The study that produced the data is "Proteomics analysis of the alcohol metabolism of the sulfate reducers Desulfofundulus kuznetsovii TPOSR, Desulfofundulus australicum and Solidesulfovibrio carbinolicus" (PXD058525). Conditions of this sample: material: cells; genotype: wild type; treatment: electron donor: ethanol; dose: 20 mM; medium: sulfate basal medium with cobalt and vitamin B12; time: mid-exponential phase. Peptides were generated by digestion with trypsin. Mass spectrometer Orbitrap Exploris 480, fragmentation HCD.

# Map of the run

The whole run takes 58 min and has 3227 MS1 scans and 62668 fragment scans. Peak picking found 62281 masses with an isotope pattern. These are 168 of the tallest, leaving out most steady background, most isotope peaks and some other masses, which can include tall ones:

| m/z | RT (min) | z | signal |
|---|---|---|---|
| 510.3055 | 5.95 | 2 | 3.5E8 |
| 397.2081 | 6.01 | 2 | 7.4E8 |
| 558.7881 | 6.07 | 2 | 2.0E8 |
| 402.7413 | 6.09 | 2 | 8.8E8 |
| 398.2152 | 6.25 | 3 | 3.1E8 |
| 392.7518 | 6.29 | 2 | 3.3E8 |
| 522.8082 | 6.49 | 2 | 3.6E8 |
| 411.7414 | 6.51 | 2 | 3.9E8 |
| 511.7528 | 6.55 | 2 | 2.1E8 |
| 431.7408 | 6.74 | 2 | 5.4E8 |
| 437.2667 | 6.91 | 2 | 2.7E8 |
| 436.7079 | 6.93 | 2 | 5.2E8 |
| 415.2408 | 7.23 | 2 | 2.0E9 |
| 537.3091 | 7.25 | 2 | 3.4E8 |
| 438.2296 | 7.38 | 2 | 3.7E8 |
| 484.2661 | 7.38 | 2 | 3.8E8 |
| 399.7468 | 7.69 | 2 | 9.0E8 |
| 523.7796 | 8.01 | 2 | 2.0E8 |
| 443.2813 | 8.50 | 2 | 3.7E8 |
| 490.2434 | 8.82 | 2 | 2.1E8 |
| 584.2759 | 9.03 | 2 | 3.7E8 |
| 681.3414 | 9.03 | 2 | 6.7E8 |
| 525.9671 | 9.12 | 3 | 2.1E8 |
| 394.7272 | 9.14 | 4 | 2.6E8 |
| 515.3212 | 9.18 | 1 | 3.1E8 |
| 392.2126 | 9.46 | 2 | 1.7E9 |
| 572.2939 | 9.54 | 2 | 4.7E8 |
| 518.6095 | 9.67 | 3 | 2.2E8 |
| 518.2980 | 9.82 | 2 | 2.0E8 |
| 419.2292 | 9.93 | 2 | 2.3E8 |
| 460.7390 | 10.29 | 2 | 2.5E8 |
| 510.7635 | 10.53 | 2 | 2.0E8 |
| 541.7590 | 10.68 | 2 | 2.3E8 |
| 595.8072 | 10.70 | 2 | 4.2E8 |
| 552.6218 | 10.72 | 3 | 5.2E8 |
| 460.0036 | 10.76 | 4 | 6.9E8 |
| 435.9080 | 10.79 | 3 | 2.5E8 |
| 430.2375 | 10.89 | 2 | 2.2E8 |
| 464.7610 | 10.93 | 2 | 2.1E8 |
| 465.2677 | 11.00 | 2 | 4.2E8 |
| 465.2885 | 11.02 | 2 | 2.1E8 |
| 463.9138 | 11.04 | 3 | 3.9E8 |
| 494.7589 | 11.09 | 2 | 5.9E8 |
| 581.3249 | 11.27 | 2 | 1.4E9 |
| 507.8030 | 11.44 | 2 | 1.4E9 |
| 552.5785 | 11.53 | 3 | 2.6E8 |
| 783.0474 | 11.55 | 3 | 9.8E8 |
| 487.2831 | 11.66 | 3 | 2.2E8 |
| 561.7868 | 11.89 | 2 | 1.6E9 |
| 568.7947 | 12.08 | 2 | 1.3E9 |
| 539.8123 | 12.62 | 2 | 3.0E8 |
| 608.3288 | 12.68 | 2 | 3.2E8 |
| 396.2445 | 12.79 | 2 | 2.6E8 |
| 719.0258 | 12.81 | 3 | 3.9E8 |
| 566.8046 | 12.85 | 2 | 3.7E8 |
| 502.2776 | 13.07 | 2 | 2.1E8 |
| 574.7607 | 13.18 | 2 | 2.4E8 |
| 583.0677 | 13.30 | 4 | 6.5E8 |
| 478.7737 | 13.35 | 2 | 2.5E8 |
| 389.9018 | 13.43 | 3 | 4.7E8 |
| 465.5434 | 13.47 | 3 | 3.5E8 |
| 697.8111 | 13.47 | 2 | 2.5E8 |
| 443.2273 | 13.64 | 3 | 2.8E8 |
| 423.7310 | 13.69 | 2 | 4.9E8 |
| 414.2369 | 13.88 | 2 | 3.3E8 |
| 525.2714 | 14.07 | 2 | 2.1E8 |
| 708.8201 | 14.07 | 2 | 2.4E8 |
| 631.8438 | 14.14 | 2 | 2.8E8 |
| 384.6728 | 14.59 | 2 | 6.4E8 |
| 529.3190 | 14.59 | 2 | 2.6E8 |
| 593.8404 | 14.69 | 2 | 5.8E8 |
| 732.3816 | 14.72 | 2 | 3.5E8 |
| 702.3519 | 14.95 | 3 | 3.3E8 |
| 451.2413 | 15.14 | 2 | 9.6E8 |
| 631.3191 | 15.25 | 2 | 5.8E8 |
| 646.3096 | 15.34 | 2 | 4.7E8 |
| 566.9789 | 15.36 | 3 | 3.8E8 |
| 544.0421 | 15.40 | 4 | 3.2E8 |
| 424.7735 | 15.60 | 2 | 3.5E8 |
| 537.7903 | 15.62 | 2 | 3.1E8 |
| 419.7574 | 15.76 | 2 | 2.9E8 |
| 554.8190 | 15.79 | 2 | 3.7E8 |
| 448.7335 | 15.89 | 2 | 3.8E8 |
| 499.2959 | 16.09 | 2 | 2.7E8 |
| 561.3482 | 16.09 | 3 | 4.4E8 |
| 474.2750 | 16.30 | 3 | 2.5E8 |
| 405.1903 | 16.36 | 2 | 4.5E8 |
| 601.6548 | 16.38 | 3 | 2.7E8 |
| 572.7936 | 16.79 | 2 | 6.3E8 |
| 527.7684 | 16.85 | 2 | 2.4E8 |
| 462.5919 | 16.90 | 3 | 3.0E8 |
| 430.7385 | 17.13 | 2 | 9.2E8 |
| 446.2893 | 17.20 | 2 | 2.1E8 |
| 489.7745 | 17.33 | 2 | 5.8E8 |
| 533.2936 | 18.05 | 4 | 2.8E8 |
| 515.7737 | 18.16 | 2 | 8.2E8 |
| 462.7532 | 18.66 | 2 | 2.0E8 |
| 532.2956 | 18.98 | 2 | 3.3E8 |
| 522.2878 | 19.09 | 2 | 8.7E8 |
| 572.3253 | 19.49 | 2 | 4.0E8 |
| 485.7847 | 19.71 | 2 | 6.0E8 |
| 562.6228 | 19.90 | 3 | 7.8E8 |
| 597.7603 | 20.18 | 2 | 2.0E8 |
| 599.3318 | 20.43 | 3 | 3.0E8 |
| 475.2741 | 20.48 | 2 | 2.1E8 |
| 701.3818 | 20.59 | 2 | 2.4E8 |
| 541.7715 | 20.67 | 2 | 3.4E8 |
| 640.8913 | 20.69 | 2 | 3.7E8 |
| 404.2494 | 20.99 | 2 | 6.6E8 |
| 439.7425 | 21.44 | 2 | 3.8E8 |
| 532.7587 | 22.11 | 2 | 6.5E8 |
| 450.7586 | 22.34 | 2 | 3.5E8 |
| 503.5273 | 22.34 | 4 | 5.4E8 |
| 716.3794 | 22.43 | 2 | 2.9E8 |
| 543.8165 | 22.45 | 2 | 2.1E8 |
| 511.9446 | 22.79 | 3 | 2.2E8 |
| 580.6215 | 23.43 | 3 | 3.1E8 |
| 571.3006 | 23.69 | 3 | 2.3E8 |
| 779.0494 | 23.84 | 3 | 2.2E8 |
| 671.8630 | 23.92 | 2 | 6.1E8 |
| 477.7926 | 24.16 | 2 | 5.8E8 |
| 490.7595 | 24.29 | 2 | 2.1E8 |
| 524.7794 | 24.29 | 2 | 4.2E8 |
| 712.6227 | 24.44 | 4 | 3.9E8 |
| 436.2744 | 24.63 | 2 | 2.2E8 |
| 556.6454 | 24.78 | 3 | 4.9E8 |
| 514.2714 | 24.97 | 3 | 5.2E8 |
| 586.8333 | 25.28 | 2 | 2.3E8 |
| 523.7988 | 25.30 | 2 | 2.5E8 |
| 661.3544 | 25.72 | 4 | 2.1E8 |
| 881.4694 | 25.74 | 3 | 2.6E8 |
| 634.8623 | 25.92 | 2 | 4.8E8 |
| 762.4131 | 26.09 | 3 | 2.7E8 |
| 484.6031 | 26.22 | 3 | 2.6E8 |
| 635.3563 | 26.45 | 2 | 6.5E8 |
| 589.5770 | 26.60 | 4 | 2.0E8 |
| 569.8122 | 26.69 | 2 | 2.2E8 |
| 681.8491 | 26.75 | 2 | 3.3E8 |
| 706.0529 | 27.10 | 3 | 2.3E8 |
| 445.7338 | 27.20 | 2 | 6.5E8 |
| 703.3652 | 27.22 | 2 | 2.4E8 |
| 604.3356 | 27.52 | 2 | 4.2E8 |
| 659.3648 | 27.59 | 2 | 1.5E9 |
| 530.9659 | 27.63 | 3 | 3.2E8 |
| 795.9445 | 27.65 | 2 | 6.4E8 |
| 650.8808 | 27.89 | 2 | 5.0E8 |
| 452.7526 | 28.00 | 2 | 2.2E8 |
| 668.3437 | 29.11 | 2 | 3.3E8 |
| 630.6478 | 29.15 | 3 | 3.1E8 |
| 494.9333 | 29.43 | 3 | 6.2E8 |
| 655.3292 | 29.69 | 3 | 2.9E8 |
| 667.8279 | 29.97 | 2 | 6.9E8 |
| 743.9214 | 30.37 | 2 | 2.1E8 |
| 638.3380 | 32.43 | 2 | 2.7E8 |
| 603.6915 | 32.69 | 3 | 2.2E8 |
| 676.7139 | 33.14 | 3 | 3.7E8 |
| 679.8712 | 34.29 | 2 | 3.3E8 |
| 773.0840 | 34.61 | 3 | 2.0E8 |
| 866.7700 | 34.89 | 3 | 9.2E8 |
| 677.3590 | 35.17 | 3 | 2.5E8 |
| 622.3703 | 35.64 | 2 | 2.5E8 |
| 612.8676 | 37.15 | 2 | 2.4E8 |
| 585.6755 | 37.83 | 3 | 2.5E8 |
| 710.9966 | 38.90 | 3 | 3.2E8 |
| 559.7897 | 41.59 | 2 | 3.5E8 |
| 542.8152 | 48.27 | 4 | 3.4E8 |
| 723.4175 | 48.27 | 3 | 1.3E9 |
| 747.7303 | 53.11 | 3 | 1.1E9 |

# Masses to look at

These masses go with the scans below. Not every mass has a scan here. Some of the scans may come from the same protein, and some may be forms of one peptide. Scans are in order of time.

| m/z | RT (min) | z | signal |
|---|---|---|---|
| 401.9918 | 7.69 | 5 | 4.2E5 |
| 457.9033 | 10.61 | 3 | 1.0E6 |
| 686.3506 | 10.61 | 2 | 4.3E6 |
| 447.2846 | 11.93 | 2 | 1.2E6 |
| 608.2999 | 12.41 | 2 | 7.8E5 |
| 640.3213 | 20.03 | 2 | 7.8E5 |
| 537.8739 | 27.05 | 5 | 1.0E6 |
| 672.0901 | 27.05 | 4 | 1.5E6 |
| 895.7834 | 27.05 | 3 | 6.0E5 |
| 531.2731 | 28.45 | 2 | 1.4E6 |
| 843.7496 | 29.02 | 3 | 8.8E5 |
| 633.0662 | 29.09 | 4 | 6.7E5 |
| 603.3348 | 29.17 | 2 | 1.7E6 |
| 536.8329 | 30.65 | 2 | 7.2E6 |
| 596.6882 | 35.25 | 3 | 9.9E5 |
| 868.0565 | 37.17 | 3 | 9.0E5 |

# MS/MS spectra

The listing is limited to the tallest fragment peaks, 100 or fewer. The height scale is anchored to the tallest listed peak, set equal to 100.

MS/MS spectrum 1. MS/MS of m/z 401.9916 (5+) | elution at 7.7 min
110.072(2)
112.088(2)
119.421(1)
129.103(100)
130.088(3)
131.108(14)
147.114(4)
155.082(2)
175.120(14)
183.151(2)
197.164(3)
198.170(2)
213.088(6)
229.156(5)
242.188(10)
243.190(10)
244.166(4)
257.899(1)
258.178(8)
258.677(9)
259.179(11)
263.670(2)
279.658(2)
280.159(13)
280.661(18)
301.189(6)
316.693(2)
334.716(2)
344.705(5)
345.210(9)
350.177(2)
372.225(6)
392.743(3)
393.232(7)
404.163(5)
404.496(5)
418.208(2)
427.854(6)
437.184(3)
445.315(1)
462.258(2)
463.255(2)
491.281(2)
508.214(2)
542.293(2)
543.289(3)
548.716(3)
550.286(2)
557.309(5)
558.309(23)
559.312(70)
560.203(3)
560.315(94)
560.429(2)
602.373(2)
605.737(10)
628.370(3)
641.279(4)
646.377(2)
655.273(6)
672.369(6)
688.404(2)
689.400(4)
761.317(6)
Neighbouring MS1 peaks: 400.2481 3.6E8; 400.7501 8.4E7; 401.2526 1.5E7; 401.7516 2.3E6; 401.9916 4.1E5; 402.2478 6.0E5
Marked peaks: none made
Proposed peptides: unassigned

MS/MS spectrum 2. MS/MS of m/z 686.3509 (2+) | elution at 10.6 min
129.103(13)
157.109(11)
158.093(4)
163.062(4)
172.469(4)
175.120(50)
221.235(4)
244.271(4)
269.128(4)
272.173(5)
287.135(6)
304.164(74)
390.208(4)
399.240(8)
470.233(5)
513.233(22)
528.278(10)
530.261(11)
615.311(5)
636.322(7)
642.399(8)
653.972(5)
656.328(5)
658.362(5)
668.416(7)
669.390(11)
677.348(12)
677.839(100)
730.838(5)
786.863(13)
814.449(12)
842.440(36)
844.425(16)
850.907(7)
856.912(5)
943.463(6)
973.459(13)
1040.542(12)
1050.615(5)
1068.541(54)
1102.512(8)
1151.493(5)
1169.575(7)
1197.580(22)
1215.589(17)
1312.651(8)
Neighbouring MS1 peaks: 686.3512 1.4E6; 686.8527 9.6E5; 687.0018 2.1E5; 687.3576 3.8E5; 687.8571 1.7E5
Marked peaks:
y1-H2O 157.109
y1-NH3 158.093
y1 175.120
y2-NH3 287.135
y2 304.164
b3 399.240
y4-NH3 513.233
b4 528.278
y4 530.261
b5 615.311
prec-H2O++ 677.348
prec-NH3++ 677.839
a8 814.449
b8 842.440
y8 844.425
y9 973.459
a10 1040.542
b10 1068.541
y10 1102.512
b11 1197.580
y11 1215.589
Proposed peptides:
1. RLEESAGVPEER	confident, 99%
Protein: Two-component system response regulator (C3Y92_18975, A0A4P6HUN4, Solidesulfovibrio carbinolicus)

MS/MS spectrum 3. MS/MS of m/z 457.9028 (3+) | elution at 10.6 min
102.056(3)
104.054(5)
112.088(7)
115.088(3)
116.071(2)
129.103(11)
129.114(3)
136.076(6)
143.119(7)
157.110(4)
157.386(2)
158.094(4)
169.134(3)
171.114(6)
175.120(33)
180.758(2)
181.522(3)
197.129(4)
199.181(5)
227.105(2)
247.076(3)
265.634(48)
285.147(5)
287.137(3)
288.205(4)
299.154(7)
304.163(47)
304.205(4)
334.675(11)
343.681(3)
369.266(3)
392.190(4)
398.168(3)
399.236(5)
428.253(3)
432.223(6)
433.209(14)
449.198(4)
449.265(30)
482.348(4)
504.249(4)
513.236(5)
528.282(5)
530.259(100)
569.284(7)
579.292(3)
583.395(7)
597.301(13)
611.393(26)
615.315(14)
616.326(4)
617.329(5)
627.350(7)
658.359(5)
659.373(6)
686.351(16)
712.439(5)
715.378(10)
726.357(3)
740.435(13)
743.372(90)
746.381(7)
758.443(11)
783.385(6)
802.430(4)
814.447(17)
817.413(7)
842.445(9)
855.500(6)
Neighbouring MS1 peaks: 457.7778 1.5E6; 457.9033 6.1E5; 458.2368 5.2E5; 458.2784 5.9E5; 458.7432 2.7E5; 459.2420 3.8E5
The same neutral mass as scan 2, in a different charge state and at about the same time. The peaks in common include that scan's b3, b4, b5, b8, y1, y2 and y4.
Marked peaks:
imm(E) 102.056
imm(R-NH3) 112.088
a1 129.114
y1-H2O 157.110
y1-NH3 158.094
int. VP-CO 169.134
y1 175.120
int. VP 197.129
int. PE 227.105
y4++ 265.634
y2-NH3 287.137
b5-H2O++ 299.154
y2 304.163
b6-H2O++ 334.675
b6++ 343.681
b3 399.236
y3 433.209
y4-NH3 513.236
b4 528.282
y4 530.259
b5-H2O 597.301
b5 615.315
a6 658.359
b6 686.351
a7 715.378
b7 743.372
a8 814.447
b8 842.445
Proposed peptides:
1. RLEESAGVPEER	confident, 99%
Protein: Two-component system response regulator (C3Y92_18975, A0A4P6HUN4, Solidesulfovibrio carbinolicus)

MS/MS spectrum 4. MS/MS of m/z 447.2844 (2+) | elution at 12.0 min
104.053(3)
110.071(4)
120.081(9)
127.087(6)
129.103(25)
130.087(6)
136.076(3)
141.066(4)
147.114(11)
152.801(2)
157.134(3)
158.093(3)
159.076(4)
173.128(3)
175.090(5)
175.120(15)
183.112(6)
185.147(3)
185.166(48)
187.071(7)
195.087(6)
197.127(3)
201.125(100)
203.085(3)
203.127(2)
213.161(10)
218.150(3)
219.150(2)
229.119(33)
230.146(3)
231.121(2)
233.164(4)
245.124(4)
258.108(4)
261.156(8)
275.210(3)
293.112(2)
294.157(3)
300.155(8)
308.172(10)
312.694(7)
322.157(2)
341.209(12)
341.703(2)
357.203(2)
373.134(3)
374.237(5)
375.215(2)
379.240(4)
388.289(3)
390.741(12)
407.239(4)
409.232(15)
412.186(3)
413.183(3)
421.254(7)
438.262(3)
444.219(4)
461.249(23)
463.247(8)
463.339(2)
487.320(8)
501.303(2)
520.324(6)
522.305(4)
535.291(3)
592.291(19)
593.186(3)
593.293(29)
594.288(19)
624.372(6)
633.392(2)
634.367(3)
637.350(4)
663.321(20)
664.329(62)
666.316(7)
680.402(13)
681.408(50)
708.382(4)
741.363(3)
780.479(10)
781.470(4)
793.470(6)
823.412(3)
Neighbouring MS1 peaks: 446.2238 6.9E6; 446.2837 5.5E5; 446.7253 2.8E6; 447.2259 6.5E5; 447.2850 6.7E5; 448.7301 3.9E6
Marked peaks:
imm(H) 110.071
y1-H2O 129.103
y1-NH3 130.087
y1 147.114
a2 185.166
b2 213.161
y2 261.156
int. VGH 294.157
int. GHL 308.172
y5++ 312.694
y6++ 341.209
y3 374.237
y7++ 390.741
b4 407.239
int. GHLL 421.254
y4 487.320
b5 520.324
y5 624.372
y6 681.408
y7 780.479
Proposed peptides:
1. LVGHLLNK	confident, 98%
Protein: B12-binding domain-containing radical SAM protein (C3Y92_03580, A0A4P6HGX7, Solidesulfovibrio carbinolicus)
Probably mixed in: DLAMSQAR/2 at m/z 446.22, with y1 175.120, b2 229.119, b3 300.155, y4 461.249, y5 592.291, y6 663.321

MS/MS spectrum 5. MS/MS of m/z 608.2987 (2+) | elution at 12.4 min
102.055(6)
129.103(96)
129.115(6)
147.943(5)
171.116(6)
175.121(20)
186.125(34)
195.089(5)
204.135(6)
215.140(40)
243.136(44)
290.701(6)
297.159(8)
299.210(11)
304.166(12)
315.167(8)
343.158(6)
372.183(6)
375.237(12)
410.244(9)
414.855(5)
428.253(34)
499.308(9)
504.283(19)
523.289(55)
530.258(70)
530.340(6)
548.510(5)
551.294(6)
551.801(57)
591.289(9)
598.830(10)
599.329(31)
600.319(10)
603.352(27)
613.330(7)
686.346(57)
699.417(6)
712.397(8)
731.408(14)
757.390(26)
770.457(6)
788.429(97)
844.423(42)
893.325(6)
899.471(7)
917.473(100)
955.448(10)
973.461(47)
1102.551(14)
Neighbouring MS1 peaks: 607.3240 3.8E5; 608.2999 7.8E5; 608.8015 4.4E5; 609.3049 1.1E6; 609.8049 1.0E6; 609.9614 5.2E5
Compared with scan 3, this peptide measures about 156.10 Da lighter. Recurring here: scan 3's y1, y2 and y4. Moved by the same mass: that scan's b3 to 243.136 (b2 here), b4 to 372.183 (b3 here), b8 to 686.346 (b7 here).
Marked peaks:
imm(E) 102.055
imm(R) 129.115
y1 175.121
a2 215.140
b2 243.136
y2 304.166
y5++ 315.167
b3 372.183
y4 530.258
b7 686.346
y7 757.390
y8 844.423
y9-H2O 955.448
y9 973.461
Proposed peptides:
1. LEESAGVPEER	confident, 99%
Protein: Two-component system response regulator (C3Y92_18975, A0A4P6HUN4, Solidesulfovibrio carbinolicus)

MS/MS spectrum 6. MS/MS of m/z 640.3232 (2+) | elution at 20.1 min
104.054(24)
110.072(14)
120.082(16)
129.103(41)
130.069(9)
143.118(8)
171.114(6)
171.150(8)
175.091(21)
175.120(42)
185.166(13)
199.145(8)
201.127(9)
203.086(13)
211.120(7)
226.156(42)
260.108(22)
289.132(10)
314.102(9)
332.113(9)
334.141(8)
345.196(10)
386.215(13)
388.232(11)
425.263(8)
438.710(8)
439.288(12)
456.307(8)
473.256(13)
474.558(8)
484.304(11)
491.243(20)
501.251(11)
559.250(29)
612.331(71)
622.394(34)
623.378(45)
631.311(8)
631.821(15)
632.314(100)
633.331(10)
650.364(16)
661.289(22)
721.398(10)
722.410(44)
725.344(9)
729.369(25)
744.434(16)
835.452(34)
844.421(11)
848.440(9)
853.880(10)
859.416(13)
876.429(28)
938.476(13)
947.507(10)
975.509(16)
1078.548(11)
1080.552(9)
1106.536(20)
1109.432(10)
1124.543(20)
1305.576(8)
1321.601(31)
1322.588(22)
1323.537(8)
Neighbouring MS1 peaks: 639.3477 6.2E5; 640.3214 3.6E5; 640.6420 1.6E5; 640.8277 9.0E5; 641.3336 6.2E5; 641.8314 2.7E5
Marked peaks:
y1 175.120
b3-H2O 314.102
b3 332.113
y3 388.232
b5 559.250
prec-H2O++ 631.311
y5-NH3 633.331
y5 650.364
y6 721.398
y7 835.452
Proposed peptides:
1. ESDINAYVVNR	probable, 90%
Protein: Uncharacterized protein (C3Y92_17280, A0A4P6I4I4, Solidesulfovibrio carbinolicus)

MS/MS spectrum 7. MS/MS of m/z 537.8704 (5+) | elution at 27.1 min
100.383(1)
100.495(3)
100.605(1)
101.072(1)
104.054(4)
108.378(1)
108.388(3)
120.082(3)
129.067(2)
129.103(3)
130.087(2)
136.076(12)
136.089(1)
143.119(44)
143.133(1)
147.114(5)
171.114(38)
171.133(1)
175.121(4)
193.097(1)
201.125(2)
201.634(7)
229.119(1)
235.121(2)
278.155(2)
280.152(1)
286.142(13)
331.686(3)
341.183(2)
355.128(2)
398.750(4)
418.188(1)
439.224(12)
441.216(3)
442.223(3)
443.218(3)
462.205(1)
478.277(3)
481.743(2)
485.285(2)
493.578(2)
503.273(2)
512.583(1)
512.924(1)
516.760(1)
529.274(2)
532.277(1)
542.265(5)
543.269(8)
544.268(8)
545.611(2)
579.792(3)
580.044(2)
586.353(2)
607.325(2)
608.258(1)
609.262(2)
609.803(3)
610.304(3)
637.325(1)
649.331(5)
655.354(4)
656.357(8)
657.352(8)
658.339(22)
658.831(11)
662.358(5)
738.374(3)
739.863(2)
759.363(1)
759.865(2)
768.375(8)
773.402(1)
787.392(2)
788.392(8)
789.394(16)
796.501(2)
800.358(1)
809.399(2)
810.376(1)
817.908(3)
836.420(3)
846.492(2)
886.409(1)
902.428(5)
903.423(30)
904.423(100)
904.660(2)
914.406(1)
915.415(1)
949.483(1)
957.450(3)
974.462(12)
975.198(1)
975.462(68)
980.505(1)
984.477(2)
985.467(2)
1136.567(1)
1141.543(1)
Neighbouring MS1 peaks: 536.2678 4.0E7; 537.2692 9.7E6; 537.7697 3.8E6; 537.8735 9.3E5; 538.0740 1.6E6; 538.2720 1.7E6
Marked peaks:
a2 101.072
imm(M) 104.054
b2 129.067
imm(Y) 136.076
y1 175.121
y3++ 201.634
y10+++ 439.224
y11+++ 493.578
y12+++ 512.583
y8++ 516.760
y13+++ 545.611
y9++ 609.803
y9++ iso1 610.304
y10-H2O++ 649.331
y10++ 658.339
y11++ 739.863
y12-H2O++ 759.363
y12-NH3++ 759.865
y12++ 768.375
y13-NH3++ 809.399
y13++ 817.908
y16-H2O++ 975.462
y16++ 984.477
Proposed peptides:
1. AGLEPHITTMVGYPWETREDARR	probable, 90%
Protein: B12-binding domain-containing radical SAM protein (C3Y92_03580, A0A4P6HGX7, Solidesulfovibrio carbinolicus)

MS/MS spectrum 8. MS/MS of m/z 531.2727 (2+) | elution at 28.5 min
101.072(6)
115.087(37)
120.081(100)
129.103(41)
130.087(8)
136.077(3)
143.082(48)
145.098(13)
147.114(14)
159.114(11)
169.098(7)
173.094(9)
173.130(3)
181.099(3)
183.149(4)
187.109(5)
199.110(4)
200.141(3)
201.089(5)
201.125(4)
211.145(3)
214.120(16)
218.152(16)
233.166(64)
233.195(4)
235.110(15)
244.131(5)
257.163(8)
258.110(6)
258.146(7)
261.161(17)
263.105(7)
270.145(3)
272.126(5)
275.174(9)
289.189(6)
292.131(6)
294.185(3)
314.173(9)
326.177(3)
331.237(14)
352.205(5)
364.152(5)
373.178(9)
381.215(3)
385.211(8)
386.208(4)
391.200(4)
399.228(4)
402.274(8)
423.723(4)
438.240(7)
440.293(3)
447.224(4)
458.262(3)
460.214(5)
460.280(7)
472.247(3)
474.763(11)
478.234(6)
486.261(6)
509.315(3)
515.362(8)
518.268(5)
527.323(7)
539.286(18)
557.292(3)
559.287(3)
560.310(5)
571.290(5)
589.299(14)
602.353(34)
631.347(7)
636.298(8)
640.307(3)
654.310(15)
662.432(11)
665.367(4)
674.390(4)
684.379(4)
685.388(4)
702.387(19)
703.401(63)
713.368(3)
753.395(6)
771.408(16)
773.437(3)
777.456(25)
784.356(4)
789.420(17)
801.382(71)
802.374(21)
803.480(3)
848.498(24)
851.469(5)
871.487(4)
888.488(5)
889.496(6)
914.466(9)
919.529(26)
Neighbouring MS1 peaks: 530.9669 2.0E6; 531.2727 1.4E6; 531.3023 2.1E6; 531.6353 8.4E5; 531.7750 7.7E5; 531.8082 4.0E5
Marked peaks:
imm(Q) 101.072
imm(F) 120.081
y1-H2O 129.103
y1-NH3 130.087
imm(Y) 136.077
y1 147.114
a2 233.166
y2-H2O 257.163
y2-NH3 258.146
b2 261.161
y4++ 270.145
y2 275.174
int. FDT 364.152
y3 438.240
y4 539.286
y5-H2O 636.298
y5 654.310
y6-NH3 784.356
y6 801.382
y7 914.466
Proposed peptides:
1. FLFDTYQK	confident, 99%
Protein: Uncharacterized protein (C3Y92_17280, A0A4P6I4I4, Solidesulfovibrio carbinolicus)
Probably mixed in: DFKPTLSVTAAELAK/3 at m/z 530.97, with y2 218.152, b2 263.105, y3 331.237, b3 391.200, y4 460.280, b5 589.299, y6 602.353, b6 702.387, y7 703.401, b7 789.420, b8 888.488

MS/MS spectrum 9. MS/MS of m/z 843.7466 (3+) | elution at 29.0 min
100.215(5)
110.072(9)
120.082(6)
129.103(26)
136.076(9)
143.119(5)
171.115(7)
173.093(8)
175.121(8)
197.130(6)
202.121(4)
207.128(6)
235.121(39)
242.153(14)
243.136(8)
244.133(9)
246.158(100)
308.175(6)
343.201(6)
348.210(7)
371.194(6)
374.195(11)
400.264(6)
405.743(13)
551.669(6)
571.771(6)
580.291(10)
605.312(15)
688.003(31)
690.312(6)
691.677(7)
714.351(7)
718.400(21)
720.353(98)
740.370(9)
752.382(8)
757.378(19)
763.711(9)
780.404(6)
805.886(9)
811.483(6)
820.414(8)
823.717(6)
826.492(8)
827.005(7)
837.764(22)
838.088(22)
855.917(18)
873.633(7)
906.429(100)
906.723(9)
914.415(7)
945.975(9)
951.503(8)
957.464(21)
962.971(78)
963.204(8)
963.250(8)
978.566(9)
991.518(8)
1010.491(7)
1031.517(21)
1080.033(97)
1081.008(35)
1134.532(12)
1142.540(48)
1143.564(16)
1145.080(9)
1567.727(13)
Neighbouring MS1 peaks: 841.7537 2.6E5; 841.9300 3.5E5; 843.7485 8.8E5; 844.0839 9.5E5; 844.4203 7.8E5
Relative to scan 7, this peptide measures about 156.10 Da lighter. The peaks in common include that scan's y1. Shifted by that mass, divided by the ion's charge: that scan's y10++ to 580.291 (y9++ here), y12++ to 690.312 (y11++ here), y16++ to 906.429 (y15++ here).
Marked peaks:
imm(H) 110.072
imm(Y) 136.076
int. GL-CO 143.119
int. GL 171.115
y1 175.121
int. PH-CO 207.128
int. PH 235.121
b3 242.153
int. LE 243.136
y2 246.158
a4 343.201
b4 371.194
y6++ 374.195
y9-NH3++ 571.771
y9++ 580.291
b6 605.312
y11++ 690.312
b7 718.400
prec-H2O+++ 837.764
prec-NH3+++ 838.088
y14++ 855.917
y15++ 906.429
y16++ 962.971
y17++ 1031.517
y18++ 1080.033
b20++ 1142.540
Proposed peptides:
1. AGLEPHITTMVGYPWETREDAR	probable, 90%
Protein: B12-binding domain-containing radical SAM protein (C3Y92_03580, A0A4P6HGX7, Solidesulfovibrio carbinolicus)

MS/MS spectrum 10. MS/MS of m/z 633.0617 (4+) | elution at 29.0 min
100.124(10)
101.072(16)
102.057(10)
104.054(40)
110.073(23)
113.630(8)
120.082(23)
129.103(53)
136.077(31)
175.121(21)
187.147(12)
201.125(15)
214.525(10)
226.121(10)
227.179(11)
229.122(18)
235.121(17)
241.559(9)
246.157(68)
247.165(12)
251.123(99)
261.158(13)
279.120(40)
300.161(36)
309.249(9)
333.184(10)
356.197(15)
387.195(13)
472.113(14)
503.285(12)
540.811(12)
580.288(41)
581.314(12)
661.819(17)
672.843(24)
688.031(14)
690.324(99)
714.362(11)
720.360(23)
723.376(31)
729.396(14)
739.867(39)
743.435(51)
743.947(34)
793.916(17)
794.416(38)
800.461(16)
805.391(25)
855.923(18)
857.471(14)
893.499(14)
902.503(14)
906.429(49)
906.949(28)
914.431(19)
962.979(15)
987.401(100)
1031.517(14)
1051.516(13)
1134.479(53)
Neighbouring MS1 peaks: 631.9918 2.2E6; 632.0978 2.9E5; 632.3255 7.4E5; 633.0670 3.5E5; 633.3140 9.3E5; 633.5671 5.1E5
Same neutral mass as scan 9, in a different charge state and at about the same time. Shared peaks include scan 9's y1, y2, y9++, y11++, y14++, y15++, y16++ and y17++.
Marked peaks:
a2 101.072
imm(E) 102.057
imm(M) 104.054
imm(H) 110.073
imm(Y) 136.077
y1 175.121
y2 246.157
int. GLE 300.161
y9+++ 387.195
y9++ 580.288
y10++ 661.819
y11++ 690.324
y18+++ 720.360
y12++ 739.867
y13++ 805.391
y14++ 855.923
b9-H2O 902.503
y15++ 906.429
y16++ 962.979
y17++ 1031.517
b10 1051.516
Proposed peptides:
1. AGLEPHITTMVGYPWETREDAR	probable, 90%
Protein: B12-binding domain-containing radical SAM protein (C3Y92_03580, A0A4P6HGX7, Solidesulfovibrio carbinolicus)

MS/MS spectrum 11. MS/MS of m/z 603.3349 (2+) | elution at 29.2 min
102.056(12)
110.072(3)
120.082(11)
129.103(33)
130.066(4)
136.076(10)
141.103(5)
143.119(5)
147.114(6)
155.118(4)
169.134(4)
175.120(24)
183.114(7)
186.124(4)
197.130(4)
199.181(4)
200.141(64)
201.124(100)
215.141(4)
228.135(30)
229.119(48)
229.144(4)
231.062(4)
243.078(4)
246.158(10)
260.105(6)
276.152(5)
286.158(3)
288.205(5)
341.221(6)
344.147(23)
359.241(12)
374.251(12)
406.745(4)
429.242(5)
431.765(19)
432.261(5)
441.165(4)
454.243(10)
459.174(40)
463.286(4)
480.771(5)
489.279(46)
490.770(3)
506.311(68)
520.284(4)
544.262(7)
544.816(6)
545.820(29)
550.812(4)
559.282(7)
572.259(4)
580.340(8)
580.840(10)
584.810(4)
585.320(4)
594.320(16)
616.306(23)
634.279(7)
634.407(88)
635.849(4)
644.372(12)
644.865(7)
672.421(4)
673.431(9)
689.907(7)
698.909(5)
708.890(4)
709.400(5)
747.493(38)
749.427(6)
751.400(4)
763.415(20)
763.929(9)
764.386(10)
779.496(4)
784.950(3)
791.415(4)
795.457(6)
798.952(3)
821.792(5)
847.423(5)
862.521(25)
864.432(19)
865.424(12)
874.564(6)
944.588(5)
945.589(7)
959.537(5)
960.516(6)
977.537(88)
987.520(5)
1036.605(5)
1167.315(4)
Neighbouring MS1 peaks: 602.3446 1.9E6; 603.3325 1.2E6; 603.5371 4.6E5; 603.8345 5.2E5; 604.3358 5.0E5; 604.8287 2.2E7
Marked peaks:
imm(F) 120.082
y1 175.120
a2 201.124
b2 229.119
int. DD 231.062
y2 246.158
b3 344.147
y3 359.241
y6++ 374.251
y7++ 431.765
b4-H2O 441.165
b4 459.174
y8-NH3++ 480.771
y8++ 489.279
y4 506.311
a5 544.262
y9++ 545.820
b5 572.259
prec-H2O++ 594.320
y5 634.407
y6 747.493
b7 847.423
y7 862.521
y8-H2O 959.537
b8 960.516
y8 977.537
Proposed peptides:
1. DLDDIKFLAR	confident, 99%
Protein: B12-binding domain-containing radical SAM protein (C3Y92_03580, A0A4P6HGX7, Solidesulfovibrio carbinolicus)

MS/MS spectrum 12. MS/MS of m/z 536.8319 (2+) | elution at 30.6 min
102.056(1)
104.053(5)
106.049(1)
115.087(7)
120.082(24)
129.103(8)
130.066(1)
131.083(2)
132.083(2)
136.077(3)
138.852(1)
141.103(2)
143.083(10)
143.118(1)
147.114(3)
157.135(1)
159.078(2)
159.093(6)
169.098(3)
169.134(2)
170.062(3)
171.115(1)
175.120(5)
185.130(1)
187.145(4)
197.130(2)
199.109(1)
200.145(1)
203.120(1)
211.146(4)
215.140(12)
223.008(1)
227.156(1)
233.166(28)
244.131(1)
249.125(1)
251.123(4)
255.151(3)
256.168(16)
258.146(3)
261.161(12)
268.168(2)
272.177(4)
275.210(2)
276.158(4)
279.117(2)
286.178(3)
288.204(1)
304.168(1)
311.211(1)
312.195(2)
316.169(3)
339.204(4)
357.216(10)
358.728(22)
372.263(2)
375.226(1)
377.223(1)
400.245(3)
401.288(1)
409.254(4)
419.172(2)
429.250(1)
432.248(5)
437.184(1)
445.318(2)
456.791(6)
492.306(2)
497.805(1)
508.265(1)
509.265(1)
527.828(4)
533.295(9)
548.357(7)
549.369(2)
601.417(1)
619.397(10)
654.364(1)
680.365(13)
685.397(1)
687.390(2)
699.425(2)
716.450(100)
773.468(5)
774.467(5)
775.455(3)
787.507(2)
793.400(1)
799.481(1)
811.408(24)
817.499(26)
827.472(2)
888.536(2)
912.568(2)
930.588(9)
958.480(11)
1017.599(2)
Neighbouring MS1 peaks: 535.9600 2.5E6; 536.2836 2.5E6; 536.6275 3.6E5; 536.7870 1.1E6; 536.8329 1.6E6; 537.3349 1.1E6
Marked peaks:
a2 115.087
imm(F) 120.082
int. PA-CO 141.103
b2 143.083
int. AL-CO 157.135
int. PA 169.098
int. TP-CO 171.115
y1 175.120
int. AL 185.130
int. LT-CO 187.145
int. LT-H2O 197.130
int. TP 199.109
int. LT 215.140
b3 256.168
int. ALT-H2O 268.168
int. ALT 286.178
y2 288.204
int. LTP 312.195
int. PAF 316.169
b4-H2O 339.204
b4 357.216
y6++ 358.728
y7-H2O++ 400.245
y3 401.288
y7++ 409.254
int. PAFI 429.250
y8-H2O++ 456.791
y9-H2O++ 492.306
prec-H2O++ 527.828
y4 548.357
y5 619.397
b7-H2O 654.364
y6-NH3 699.425
y6 716.450
y7-H2O 799.481
y7 817.499
y8-H2O 912.568
y8 930.588
Proposed peptides:
1. AALTPAFIIR	confident, 99%
Protein: B12-binding domain-containing radical SAM protein (C3Y92_03580, A0A4P6HGX7, Solidesulfovibrio carbinolicus)
Probably mixed in: IFMFTGVEK/2 at m/z 536.28, with y1 147.114, b2 261.161, y2 276.158, y3 375.226, y4 432.248, y5 533.295, y6 680.365, y7 811.408, y8 958.480

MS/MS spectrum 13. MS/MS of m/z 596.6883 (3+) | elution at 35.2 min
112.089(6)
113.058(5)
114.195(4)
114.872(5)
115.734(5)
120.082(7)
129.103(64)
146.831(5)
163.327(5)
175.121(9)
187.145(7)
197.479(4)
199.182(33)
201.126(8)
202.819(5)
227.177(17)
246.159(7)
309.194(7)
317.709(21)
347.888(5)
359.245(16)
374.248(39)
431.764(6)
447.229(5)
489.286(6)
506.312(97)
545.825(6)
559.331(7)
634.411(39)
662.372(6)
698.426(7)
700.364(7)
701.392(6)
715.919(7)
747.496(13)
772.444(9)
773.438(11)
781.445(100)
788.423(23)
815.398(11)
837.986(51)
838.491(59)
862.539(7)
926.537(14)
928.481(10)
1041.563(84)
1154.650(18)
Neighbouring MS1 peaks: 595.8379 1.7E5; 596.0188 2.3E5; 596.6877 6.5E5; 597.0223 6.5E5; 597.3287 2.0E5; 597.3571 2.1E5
Compared with scan 11, the neutral mass is about 582.39 Da heavier. The peaks in common include that scan's y2, y3, y4, y5, y6, y6++, y7++ and y9++. Moved by the same mass: that scan's b3 to 926.537 (b8 here), b4 to 1041.563 (b9 here), b5 to 1154.650 (b10 here).
Marked peaks:
imm(R-NH3) 112.089
imm(F) 120.082
y1 175.121
a2 199.182
int. LS 201.126
b2 227.177
y2 246.159
y5-NH3++ 309.194
y5++ 317.709
y3 359.245
y6++ 374.248
y7++ 431.764
y4-NH3 489.286
y4 506.312
y9++ 545.825
y5 634.411
b6 698.426
y6 747.496
y13-H2O++ 772.444
y13++ 781.445
y14++ 837.986
y14++ iso1 838.491
b8 926.537
b9 1041.563
b10 1154.650
Proposed peptides:
1. ILSIRDLDDIKFLAR	confident, 99%
Protein: B12-binding domain-containing radical SAM protein (C3Y92_03580, A0A4P6HGX7, Solidesulfovibrio carbinolicus)

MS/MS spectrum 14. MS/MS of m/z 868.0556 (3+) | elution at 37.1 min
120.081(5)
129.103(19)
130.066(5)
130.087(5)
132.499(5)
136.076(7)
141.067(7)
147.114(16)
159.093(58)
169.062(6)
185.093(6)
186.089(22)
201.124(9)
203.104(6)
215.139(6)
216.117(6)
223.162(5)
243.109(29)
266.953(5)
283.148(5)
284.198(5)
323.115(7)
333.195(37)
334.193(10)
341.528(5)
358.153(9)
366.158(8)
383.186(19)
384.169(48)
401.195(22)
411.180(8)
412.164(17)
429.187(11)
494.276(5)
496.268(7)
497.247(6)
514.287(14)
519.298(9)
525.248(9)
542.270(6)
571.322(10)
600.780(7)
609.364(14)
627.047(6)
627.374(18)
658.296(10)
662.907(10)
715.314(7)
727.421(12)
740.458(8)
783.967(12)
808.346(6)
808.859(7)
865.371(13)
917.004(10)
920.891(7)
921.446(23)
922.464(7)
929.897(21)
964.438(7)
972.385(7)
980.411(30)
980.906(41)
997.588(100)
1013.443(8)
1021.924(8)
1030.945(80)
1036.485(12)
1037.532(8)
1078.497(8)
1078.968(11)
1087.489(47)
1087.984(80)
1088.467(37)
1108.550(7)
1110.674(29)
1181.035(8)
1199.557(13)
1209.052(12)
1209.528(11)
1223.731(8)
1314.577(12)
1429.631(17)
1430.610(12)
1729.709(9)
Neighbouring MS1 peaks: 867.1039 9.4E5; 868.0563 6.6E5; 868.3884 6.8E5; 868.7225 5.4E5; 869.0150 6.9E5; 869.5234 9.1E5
Marked peaks:
y1-H2O 129.103
y1-NH3 130.087
imm(Y) 136.076
y1 147.114
imm(W) 159.093
b2-NH3 169.062
int. TT-H2O 185.093
b2 186.089
int. TT 203.104
int. LT 215.139
b3 243.109
y2 333.195
int. NGW 358.153
a4 401.195
b4-H2O 411.180
b4-NH3 412.164
b4 429.187
y4 519.298
b5-NH3 525.248
b5 542.270
y11++ 715.314
y12++ 808.346
y13++ 865.371
y14-H2O++ 920.891
y7 921.446
y14++ 929.897
y15++ 980.411
y15++ iso1 980.906
y16-H2O++ 1021.924
y16++ 1030.945
y8 1036.485
y17-NH3++ 1078.968
y17++ 1087.489
y17++ iso1 1087.984
y9 1199.557
y19++ 1209.052
y10 1314.577
y11 1429.631
y13 1729.709
Proposed peptides:
1. ANGWLTTENWDDYDMRDSVWK	confident, 99%
Protein: B12-binding domain-containing radical SAM protein (C3Y92_03580, A0A4P6HGX7, Solidesulfovibrio carbinolicus)
Probably mixed in: GIIETLLPKVEAVAQR/2 at m/z 869.02, with b3 284.198, b5 514.287, b6 627.374, b7 740.458, y9 997.588, y10 1110.674

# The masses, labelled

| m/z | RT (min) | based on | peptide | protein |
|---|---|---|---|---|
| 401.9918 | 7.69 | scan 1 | not assigned | - |
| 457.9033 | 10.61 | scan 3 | RLEESAGVPEER | Two-component system response regulator (A0A4P6HUN4) |
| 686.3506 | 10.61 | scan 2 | RLEESAGVPEER | Two-component system response regulator (A0A4P6HUN4) |
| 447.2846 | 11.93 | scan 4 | LVGHLLNK | B12-binding domain-containing radical SAM protein (A0A4P6HGX7) |
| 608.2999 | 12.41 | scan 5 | LEESAGVPEER | Two-component system response regulator (A0A4P6HUN4) |
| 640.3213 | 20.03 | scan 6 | ESDINAYVVNR | Uncharacterized protein (A0A4P6I4I4) |
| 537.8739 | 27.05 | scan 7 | AGLEPHITTMVGYPWETREDARR | B12-binding domain-containing radical SAM protein (A0A4P6HGX7) |
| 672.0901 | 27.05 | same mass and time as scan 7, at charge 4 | AGLEPHITTMVGYPWETREDARR | B12-binding domain-containing radical SAM protein (A0A4P6HGX7) |
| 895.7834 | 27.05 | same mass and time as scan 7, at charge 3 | AGLEPHITTMVGYPWETREDARR | B12-binding domain-containing radical SAM protein (A0A4P6HGX7) |
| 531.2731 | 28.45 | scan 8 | FLFDTYQK | Uncharacterized protein (A0A4P6I4I4) |
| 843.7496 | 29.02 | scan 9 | AGLEPHITTMVGYPWETREDAR | B12-binding domain-containing radical SAM protein (A0A4P6HGX7) |
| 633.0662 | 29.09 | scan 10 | AGLEPHITTMVGYPWETREDAR | B12-binding domain-containing radical SAM protein (A0A4P6HGX7) |
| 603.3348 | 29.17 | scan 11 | DLDDIKFLAR | B12-binding domain-containing radical SAM protein (A0A4P6HGX7) |
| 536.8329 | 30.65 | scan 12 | AALTPAFIIR | B12-binding domain-containing radical SAM protein (A0A4P6HGX7) |
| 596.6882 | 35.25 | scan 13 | ILSIRDLDDIKFLAR | B12-binding domain-containing radical SAM protein (A0A4P6HGX7) |
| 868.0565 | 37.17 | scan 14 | ANGWLTTENWDDYDMRDSVWK | B12-binding domain-containing radical SAM protein (A0A4P6HGX7) |

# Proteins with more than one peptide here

- Scans 2, 3 and 5: 2 peptides of Two-component system response regulator (C3Y92_18975, A0A4P6HUN4, Solidesulfovibrio carbinolicus). These scans cover residues 73-84 of its 153 residues.
- Scans 4, 7, 9, 10, 11, 12, 13 and 14: 7 peptides of B12-binding domain-containing radical SAM protein (C3Y92_03580, A0A4P6HGX7, Solidesulfovibrio carbinolicus). These scans cover residues 349-371, 407-427, 445-454, 456-470 and 475-482 of its 491 residues.
- Scans 6 and 8: 2 peptides of Uncharacterized protein (C3Y92_17280, A0A4P6I4I4, Solidesulfovibrio carbinolicus). These scans cover residues 89-96 and 119-129 of its 186 residues.